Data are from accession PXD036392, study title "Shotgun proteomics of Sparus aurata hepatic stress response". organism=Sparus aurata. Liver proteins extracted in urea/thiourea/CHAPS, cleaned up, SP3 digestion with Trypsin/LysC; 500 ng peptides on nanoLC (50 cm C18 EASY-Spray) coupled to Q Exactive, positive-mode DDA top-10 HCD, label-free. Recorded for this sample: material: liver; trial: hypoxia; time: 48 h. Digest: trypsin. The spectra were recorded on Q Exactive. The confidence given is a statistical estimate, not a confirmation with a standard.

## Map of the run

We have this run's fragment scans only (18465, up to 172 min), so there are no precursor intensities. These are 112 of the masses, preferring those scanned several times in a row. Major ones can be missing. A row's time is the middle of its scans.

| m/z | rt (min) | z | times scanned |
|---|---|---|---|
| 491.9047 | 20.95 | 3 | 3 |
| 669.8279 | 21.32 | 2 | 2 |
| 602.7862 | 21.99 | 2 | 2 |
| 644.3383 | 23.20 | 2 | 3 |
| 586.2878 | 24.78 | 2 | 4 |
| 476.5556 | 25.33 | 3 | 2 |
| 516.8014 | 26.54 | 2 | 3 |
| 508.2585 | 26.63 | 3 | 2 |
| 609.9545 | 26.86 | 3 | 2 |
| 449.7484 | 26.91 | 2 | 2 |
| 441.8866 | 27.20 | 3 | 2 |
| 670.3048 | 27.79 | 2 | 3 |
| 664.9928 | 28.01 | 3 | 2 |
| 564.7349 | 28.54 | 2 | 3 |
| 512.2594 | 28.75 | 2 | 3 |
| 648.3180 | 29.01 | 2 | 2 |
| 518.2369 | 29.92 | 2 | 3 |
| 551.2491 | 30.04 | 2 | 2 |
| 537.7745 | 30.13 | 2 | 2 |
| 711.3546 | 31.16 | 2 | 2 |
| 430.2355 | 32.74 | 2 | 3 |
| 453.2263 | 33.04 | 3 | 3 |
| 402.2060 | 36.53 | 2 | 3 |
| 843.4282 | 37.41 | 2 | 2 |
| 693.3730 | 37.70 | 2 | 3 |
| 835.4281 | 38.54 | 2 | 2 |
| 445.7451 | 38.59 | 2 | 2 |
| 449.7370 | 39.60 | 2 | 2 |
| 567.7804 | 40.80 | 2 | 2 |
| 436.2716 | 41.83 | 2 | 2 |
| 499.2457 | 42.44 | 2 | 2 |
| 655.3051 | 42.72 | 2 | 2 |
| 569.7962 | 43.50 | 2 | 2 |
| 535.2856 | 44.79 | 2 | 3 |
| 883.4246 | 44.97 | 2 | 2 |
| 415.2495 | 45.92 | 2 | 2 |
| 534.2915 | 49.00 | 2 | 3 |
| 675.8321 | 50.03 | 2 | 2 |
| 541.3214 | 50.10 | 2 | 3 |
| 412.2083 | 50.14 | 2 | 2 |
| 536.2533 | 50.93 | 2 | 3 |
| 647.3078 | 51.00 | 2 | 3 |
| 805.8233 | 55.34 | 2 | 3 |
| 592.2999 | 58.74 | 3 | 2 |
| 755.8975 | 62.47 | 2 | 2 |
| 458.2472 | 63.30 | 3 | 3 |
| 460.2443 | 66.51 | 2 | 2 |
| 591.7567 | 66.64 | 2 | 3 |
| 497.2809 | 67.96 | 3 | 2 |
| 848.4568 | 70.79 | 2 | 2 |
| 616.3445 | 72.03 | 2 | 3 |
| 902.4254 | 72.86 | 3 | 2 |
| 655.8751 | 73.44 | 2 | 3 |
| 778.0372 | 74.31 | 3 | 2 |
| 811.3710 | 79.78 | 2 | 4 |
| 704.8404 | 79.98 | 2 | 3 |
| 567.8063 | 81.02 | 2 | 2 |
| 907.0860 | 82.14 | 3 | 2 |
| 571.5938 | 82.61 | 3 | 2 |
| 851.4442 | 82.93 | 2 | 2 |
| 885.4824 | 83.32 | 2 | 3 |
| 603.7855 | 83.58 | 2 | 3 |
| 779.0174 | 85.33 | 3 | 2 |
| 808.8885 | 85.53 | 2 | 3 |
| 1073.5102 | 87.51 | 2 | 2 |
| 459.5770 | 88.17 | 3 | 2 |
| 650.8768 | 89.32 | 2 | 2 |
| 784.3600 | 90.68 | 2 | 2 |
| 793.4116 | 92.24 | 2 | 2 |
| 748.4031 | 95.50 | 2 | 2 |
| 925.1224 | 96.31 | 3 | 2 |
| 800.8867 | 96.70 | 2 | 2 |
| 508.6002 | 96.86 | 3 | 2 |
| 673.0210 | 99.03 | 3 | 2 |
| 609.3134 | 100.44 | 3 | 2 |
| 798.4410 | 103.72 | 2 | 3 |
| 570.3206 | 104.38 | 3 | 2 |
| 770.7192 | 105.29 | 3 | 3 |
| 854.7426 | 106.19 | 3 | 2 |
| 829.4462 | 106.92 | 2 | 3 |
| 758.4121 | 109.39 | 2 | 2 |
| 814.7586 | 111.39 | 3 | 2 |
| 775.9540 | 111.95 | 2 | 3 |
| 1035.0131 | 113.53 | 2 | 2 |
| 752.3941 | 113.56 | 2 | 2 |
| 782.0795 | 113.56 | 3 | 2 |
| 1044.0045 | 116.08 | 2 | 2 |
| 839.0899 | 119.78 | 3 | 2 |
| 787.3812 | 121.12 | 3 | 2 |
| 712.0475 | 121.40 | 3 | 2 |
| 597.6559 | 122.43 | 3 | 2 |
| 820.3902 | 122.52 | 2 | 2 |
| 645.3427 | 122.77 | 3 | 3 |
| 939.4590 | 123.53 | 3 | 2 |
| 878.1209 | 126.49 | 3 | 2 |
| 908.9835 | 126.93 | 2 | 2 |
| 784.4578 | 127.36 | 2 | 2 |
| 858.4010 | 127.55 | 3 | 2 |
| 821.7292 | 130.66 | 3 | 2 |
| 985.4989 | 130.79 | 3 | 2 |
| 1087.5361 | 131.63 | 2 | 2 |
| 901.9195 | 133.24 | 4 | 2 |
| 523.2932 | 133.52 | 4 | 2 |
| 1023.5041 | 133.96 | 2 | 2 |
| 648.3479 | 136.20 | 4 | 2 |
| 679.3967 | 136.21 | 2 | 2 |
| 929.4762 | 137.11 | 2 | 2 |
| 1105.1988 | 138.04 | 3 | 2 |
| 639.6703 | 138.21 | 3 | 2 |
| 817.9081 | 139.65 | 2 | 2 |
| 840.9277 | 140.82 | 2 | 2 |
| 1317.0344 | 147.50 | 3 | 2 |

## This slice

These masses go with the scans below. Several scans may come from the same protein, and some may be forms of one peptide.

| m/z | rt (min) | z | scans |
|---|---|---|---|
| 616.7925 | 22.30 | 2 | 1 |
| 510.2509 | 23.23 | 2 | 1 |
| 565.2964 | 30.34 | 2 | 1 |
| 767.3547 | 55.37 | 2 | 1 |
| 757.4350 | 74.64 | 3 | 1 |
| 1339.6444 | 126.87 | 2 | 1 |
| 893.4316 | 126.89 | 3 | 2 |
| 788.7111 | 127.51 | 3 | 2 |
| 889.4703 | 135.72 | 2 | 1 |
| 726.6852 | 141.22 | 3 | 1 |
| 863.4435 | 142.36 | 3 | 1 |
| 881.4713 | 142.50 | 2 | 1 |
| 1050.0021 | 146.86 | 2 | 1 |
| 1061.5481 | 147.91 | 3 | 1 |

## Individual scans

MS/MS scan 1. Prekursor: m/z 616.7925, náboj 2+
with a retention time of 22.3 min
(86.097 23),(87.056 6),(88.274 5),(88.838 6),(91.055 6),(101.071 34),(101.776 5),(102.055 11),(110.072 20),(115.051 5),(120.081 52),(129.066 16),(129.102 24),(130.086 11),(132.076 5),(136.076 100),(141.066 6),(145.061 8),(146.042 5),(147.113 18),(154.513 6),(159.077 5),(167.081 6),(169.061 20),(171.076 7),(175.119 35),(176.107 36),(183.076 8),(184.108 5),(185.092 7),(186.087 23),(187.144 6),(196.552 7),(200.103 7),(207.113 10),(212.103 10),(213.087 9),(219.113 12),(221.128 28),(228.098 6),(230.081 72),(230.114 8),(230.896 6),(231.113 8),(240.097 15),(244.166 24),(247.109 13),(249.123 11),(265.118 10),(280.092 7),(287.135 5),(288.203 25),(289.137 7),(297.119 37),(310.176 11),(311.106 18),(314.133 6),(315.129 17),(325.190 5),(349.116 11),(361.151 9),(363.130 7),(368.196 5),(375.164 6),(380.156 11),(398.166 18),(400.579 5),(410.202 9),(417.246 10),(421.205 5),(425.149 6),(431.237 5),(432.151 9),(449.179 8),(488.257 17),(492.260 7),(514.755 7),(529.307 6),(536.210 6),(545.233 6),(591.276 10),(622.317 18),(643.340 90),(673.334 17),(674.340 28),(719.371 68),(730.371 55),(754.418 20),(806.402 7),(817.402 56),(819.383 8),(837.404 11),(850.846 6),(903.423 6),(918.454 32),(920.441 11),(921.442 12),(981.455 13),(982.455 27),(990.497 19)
Fragment assignments: 86.097 immonium L/I, 101.071 immonium Q, 102.055 a1+, 159.077 a2+, 169.061 b2-H2O+, 175.119 y1+, 287.135 a3+, 288.203 y2+, 297.119 b3-H2O+, 314.133 int SPE, 315.129 b3+, 398.166 b4-H2O+, 417.246 y3+, 514.755 y9-H2O++, 643.340 y5+, 730.371 y6+, 817.402 y7+, 918.454 y8+
Peptide: EGQTSSPEEIR
Match confidence: confident
Source protein: Medium-chain acyl-CoA ligase ACSF2, mitochondrial (ACSF2, A0A671Z055)

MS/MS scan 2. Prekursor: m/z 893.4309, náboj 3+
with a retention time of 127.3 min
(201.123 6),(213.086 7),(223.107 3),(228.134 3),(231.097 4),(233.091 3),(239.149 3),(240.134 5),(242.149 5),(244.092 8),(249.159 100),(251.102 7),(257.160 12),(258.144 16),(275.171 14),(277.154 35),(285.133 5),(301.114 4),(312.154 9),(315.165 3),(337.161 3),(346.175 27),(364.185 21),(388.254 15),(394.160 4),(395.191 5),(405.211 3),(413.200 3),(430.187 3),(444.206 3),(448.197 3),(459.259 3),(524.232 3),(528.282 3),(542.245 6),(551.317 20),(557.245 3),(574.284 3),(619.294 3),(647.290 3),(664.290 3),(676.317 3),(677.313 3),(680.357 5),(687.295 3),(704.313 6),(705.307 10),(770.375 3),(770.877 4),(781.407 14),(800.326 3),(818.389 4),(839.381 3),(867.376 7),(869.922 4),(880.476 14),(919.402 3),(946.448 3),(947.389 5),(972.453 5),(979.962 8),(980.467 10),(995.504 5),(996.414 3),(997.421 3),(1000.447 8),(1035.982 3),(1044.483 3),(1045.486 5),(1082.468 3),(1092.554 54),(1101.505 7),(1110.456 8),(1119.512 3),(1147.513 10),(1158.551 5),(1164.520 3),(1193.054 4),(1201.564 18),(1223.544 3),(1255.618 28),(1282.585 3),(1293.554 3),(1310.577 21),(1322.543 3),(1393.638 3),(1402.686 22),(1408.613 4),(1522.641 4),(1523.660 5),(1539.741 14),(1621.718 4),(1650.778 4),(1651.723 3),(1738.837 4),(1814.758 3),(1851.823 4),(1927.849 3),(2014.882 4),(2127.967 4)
Fragment assignments: 201.123 int SL, 213.086 int PD, 223.107 int YS-CO, 228.134 int LN, 231.097 int TE, 233.091 int YS-H2O, 242.149 int LQ, 244.092 int NE, 249.159 a2+, 251.102 int YS, 257.160 y2-H2O+, 258.144 y2-NH3+, 275.171 y2+, 277.154 b2+, 285.133 int HF, 301.114 int NEG, 312.154 int PDV, 315.165 int SLN, 337.161 int AQH, 346.175 b3-H2O+, 364.185 b3+, 388.254 y3+, 394.160 int TEY, 405.211 int YLQ, 413.200 int PDVT, 444.206 int SLNE, 448.197 int HFY, 459.259 b4-H2O+, 542.245 int PDVTE, 551.317 y4+, 574.284 b5-NH3+, 680.357 y5+, 705.307 int PDVTEY, 770.375 y12++, 770.877 y12++ iso1, 781.407 y6+, 869.922 y14++, 880.476 y7+, 979.962 y16++, 980.467 y16++ iso1, 995.504 y8+, 1044.483 y17++, 1092.554 y9+, 1101.505 y18++, 1193.054 y20-NH3++, 1201.564 y20++, 1255.618 y10+, 1402.686 y11+, 1539.741 y12+, 1650.778 y13-NH3+, 1738.837 y14+, 2127.967 b18+
Peptide: IYSLNEGYAQHFYPDVTEYLQK
Match confidence: confident
Source protein: Fructose-1,6-bisphosphatase 1 (fbp1b, A0A671VE97)

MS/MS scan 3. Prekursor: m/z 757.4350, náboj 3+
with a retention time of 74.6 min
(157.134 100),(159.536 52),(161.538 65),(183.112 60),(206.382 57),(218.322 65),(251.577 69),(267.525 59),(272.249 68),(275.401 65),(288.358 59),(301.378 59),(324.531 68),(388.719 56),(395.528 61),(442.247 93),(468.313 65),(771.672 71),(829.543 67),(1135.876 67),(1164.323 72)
Fragment assignments: no assignments
Peptide: unassigned

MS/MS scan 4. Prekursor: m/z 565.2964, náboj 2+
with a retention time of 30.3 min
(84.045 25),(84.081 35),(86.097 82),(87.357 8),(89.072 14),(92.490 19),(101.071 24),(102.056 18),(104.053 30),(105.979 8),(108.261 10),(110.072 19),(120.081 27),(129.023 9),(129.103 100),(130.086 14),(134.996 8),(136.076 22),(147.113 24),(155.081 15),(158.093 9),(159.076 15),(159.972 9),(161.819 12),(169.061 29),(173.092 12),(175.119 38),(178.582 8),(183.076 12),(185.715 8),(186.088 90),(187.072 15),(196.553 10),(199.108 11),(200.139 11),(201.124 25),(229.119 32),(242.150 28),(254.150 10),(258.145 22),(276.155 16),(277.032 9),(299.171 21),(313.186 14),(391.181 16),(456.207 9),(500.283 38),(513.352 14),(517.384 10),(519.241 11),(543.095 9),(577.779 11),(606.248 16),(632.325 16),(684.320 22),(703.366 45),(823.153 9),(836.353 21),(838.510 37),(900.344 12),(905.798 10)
Fragment assignments: 84.045 immonium E-H2O, 84.081 immonium K-NH3, 86.097 immonium L/I, 101.071 immonium Q, 102.056 immonium E, 129.103 y1-H2O+, 130.086 y1-NH3+, 147.113 y1+, 158.093 a2+, 169.061 b2-NH3+, 186.088 b2+, 258.145 y2-H2O+, 276.155 y2+, 299.171 b3+, 313.186 int LQA, 391.181 y3+, 519.241 y4+, 632.325 y5+, 703.366 y6+
Peptide: ANLQAIQDEK
Match confidence: confident
Source protein: Medium-chain acyl-CoA ligase ACSF2, mitochondrial (ACSF2, A0A671Z055)

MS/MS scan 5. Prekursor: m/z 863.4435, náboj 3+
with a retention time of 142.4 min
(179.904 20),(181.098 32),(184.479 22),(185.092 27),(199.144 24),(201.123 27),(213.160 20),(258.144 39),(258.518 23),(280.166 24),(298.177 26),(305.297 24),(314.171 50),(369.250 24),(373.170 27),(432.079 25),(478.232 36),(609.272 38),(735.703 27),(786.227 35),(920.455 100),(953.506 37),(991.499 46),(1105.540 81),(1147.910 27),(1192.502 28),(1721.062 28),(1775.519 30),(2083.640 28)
Fragment assignments: 185.092 int PS, 199.144 b2+, 201.123 int SI, 213.160 int IV, 258.144 y2-H2O+, 280.166 int PSI-H2O, 298.177 int PSI, 314.171 b3+, 373.170 int VDAS, 478.232 y4+, 609.272 y5+, 920.455 y8+, 991.499 y9+, 1105.540 y10+
Peptide: VVDASIMPSIVSGNLNAPTIMMAEK
Match confidence: probable
Source protein: Choline dehydrogenase (CHDH, A0A671YNX8)

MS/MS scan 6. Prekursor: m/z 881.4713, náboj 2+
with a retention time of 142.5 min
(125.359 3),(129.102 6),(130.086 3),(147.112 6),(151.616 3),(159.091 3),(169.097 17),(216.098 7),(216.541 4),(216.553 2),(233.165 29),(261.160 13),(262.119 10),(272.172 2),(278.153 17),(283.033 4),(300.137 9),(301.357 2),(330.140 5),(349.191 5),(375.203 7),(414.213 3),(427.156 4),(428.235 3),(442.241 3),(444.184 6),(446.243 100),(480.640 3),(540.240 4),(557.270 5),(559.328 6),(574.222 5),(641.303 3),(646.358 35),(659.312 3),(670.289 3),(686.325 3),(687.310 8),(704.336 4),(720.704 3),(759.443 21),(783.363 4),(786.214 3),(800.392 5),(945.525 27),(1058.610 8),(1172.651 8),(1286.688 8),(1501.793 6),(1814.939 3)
Fragment assignments: 129.102 y1-H2O+, 130.086 y1-NH3+, 147.112 y1+, 159.091 immonium W, 169.097 int PA, 216.098 int NT, 233.165 a2+, 261.160 b2+, 262.119 int FN, 278.153 y2+, 300.137 int PAM, 330.140 int NTN, 349.191 y3+, 375.203 b3+, 414.213 int NLW, 428.235 y4-H2O+, 444.184 int NTNN, 446.243 y4+, 559.328 y5+, 646.358 y6+, 686.325 b6-H2O+, 687.310 b6-NH3+, 704.336 b6+, 759.443 y7+, 800.392 b7-NH3+, 945.525 y8+, 1058.610 y9+, 1172.651 y10+, 1286.688 y11+, 1501.793 y13+
Peptide: IFNTNNLWISLPAMK
Match confidence: confident
Source protein: UTP--glucose-1-phosphate uridylyltransferase (UGP2, A0A671WT44)

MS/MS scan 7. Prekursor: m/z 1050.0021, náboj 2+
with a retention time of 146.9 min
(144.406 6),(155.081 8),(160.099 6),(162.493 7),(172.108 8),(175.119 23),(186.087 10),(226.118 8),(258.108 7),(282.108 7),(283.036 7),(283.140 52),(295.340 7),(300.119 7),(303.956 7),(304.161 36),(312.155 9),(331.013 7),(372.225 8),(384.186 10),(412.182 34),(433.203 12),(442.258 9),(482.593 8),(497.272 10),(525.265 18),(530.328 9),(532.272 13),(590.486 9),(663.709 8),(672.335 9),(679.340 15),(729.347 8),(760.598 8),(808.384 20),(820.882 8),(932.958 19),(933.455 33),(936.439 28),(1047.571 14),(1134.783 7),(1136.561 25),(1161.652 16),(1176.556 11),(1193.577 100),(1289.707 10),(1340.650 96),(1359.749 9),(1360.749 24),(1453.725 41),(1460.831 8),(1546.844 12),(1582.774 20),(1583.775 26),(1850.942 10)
Fragment assignments: 155.081 int PG, 175.119 y1+, 186.087 int GQ, 258.108 int QE, 283.140 int PGQ, 304.161 y2+, 412.182 int PGQE, 433.203 y3+, 525.265 int PGQEL, 532.272 y4+, 672.335 int PGQELF, 679.340 y5+, 808.384 y6+, 932.958 y16++, 933.455 y16++ iso1, 936.439 y7+, 1136.561 y9+, 1176.556 y10-NH3+, 1193.577 y10+, 1340.650 y11+, 1453.725 y12+, 1582.774 y13+, 1583.775 y13+ iso1
Peptide: FSPGQELFGSLQEFVEER
Match confidence: probable
Source protein: Bifunctional protein GlmU-like (LOC115573760, A0A671WBG5)

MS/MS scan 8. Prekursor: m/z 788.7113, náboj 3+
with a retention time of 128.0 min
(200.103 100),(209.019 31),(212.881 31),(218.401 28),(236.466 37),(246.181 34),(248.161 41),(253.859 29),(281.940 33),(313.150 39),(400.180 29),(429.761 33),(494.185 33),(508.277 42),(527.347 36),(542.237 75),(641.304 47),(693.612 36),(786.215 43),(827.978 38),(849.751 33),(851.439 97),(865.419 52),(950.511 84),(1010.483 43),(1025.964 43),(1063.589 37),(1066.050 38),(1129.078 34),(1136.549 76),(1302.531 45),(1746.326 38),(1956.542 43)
Fragment assignments: 248.161 y2+, 542.237 b5+, 641.304 b6+, 851.439 b8+, 950.511 b9+, 1063.589 b10+
Peptide: AFHADVPLVLMNSFNTDEDTK
Match confidence: probable
Source protein: UTP--glucose-1-phosphate uridylyltransferase (UGP2, A0A671WT44)

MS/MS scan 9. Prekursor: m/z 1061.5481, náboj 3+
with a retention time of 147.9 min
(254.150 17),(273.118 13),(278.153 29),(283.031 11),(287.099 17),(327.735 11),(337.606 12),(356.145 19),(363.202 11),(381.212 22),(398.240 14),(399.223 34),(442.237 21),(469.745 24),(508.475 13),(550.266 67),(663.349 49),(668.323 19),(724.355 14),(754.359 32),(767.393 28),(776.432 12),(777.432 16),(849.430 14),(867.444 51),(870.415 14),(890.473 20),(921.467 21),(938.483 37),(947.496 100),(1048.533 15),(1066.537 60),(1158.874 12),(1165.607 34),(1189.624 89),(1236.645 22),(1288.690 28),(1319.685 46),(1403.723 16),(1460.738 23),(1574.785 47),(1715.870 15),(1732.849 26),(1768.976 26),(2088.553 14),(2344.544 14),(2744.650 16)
Fragment assignments: 273.118 int SAN, 278.153 y2+, 287.099 int NGD, 356.145 int PEE, 381.212 b4-H2O+, 398.240 int IGNI, 399.223 b4+, 550.266 y5+, 663.349 y6+, 668.323 int PEEIAQ, 754.359 b7+, 776.432 y7+, 849.430 b8-H2O+, 867.444 b8+, 890.473 y8+, 938.483 b9+, 947.496 y9+, 1048.533 b10-H2O+, 1066.537 b10+, 1165.607 b11+, 1189.624 y11+, 1236.645 b12+, 1288.690 y12+, 1319.685 b13-H2O+, 1403.723 y13+, 1460.738 y14+, 1574.785 y15+, 1732.849 y17+
Peptide: PVTTPEEIAQVATISANGDVEIGNIISNAMK
Match confidence: confident
Source protein: 60 kDa heat shock protein, mitochondrial (HSPD1, A0A671YK64)

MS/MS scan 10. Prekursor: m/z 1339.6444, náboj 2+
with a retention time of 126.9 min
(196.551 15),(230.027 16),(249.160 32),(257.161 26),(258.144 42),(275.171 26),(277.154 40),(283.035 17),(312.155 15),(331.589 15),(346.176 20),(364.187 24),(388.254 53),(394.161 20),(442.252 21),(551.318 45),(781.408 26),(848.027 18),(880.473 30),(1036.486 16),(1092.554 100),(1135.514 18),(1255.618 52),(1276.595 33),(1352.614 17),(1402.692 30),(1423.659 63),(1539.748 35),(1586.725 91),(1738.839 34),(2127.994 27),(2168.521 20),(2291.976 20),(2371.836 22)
The same neutral mass as scan 2, in a different charge state and at about the same time. The peaks in common include scan 2's y4+, y6+, y7+, y9+, y10+, y11+, y12+ and y14+.
Fragment assignments: 249.160 a2+, 257.161 y2-H2O+, 258.144 y2-NH3+, 275.171 y2+, 277.154 b2+, 312.155 int PDV, 346.176 b3-H2O+, 364.187 b3+, 388.254 y3+, 394.161 int TEY, 551.318 y4+, 781.408 y6+, 880.473 y7+, 1092.554 y9+, 1255.618 y10+, 1276.595 b11+, 1402.692 y11+, 1423.659 b12+, 1539.748 y12+, 1586.725 b13+, 1738.839 y14+
Peptide: IYSLNEGYAQHFYPDVTEYLQK
Match confidence: confident
Source protein: Fructose-1,6-bisphosphatase 1 (fbp1b, A0A671VE97)

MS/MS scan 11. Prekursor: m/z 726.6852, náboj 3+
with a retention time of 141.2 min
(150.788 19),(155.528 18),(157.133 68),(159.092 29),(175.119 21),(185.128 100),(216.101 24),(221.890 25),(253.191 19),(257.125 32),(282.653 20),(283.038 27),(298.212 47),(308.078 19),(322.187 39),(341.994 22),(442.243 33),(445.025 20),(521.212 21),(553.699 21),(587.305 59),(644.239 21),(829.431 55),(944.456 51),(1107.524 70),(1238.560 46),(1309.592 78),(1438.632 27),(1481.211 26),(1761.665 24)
Fragment assignments: 157.133 a2+, 159.092 immonium W, 175.119 y1+, 185.128 b2+, 257.125 int AGQ, 298.212 b3+, 322.187 y2+, 587.305 y4+, 829.431 y6+, 944.456 y7+, 1107.524 y8+, 1238.560 y9+, 1309.592 y10+, 1438.632 y11+
Peptide: LALAGQWEAMYDEIHQFR
Match confidence: confident
Source protein: Deoxyribose-phosphate aldolase (DERA, A0A671TPJ9)

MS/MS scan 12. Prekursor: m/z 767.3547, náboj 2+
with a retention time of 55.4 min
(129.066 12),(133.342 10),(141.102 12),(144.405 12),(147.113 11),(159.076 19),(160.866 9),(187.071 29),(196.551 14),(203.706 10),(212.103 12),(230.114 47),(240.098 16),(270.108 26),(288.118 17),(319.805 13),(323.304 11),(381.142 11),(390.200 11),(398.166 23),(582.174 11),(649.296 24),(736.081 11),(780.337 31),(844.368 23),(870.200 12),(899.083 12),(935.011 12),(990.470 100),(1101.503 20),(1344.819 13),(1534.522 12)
Fragment assignments: 147.113 y1+, 159.076 a2+, 187.071 b2+, 212.103 int TQ-H2O, 230.114 int TQ, 270.108 b3-H2O+, 288.118 b3+, 390.200 y3+, 398.166 b4-H2O+, 649.296 y5+, 780.337 y6+, 990.470 y8+, 1101.503 y9-NH3+
Peptide: DATQQPLMC[+57.0215]VQDK
Match confidence: confident
Source protein: a variant or close relative of Carboxylesterase type B domain-containing protein (A0A671U713)

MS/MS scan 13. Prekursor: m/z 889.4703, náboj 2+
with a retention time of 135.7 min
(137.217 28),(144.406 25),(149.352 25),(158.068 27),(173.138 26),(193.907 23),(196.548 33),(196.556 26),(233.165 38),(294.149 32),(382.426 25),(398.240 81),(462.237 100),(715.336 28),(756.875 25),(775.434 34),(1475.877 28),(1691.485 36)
Against scan 6, the neutral mass is about 16.00 Da heavier. Moved by the same mass: that scan's y2+ to 294.149, y4+ to 462.237, y7+ to 775.434.
Fragment assignments: 233.165 a2+, 294.149 y2+, 398.240 y4-CH4SO+, 462.237 y4+, 775.434 y7+
Peptide: IFNTNNLWISLPAM[+15.9949]K
Match confidence: possible
Source protein: UTP--glucose-1-phosphate uridylyltransferase (UGP2, A0A671WT44), if the peptide is right

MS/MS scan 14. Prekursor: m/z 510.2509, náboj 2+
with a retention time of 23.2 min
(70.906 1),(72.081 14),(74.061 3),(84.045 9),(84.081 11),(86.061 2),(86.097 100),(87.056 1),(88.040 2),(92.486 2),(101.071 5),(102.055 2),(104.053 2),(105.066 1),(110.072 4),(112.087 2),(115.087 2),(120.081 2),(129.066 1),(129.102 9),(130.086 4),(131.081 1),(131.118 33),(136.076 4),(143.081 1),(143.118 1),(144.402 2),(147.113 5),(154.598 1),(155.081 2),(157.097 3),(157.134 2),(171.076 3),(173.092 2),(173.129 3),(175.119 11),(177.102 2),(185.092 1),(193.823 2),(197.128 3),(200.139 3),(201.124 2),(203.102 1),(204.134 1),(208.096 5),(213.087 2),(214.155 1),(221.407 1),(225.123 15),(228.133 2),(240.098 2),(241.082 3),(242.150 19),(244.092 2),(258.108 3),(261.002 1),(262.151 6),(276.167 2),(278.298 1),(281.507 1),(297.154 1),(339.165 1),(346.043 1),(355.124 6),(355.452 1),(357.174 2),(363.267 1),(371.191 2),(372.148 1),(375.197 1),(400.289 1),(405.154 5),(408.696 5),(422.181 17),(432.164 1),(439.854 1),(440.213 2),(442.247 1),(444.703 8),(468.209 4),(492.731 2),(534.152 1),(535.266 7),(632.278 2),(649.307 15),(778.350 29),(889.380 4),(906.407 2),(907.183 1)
Fragment assignments: 84.045 immonium E-H2O, 86.097 immonium L/I, 87.056 immonium N, 101.071 immonium Q, 102.055 immonium E, 112.087 immonium R-NH3, 175.119 y1+, 200.139 int NI-CO, 214.155 a2+, 225.123 b2-NH3+, 228.133 int NI, 240.098 int QE-H2O, 242.150 b2+, 244.092 int EN, 258.108 int QE, 262.151 y2+, 339.165 int ENI-H2O, 357.174 int ENI, 371.191 b3+, 372.148 int QEN, 405.154 y3-NH3+, 422.181 y3+, 444.703 y7-H2O++, 468.209 b4-NH3+, 535.266 y4+, 632.278 y5-NH3+, 649.307 y5+, 778.350 y6+, 889.380 y7-NH3+, 906.407 y7+
Peptide: LQENIC[+57.0215]SR
Match confidence: confident
Source protein: Tripartite motif-containing protein 16-like (A0A671WNZ0)

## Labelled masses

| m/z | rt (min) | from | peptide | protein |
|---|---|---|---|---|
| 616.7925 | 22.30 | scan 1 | EGQTSSPEEIR | ACSF2 |
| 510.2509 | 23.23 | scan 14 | LQENIC[+57.0215]SR | Tripartite motif-containing protein 16-like (A0A671WNZ0) |
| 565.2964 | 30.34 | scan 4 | ANLQAIQDEK | ACSF2 |
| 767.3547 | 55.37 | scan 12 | DATQQPLMC[+57.0215]VQDK | a variant or close relative of Carboxylesterase type B domain-containing protein (A0A671U713) |
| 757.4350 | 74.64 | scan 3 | unassigned | - |
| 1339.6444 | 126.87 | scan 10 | IYSLNEGYAQHFYPDVTEYLQK | fbp1b |
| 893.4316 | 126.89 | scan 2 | IYSLNEGYAQHFYPDVTEYLQK | fbp1b |
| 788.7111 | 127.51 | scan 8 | AFHADVPLVLMNSFNTDEDTK | UGP2 |
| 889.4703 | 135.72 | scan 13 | IFNTNNLWISLPAM[+15.9949]K (uncertain) | UGP2, if the peptide is right |
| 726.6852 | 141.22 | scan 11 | LALAGQWEAMYDEIHQFR | DERA |
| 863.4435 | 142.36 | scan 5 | VVDASIMPSIVSGNLNAPTIMMAEK | CHDH |
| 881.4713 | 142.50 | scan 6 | IFNTNNLWISLPAMK | UGP2 |
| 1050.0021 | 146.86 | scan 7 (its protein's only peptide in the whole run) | FSPGQELFGSLQEFVEER | Bifunctional protein GlmU-like (A0A671WBG5) (rests on one peptide) |
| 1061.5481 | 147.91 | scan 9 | PVTTPEEIAQVATISANGDVEIGNIISNAMK | HSPD1 |

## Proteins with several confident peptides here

- Scans 1 and 4: 2 peptides of Medium-chain acyl-CoA ligase ACSF2, mitochondrial (ACSF2, A0A671Z055). These scans cover residues 335-344 and 553-563 of its 608 residues.
- Scans 6 and 8: 2 peptides of UTP--glucose-1-phosphate uridylyltransferase (UGP2, A0A671WT44). These scans cover residues 150-170 and 324-338 of its 506 residues. Scan 13 may belong here too.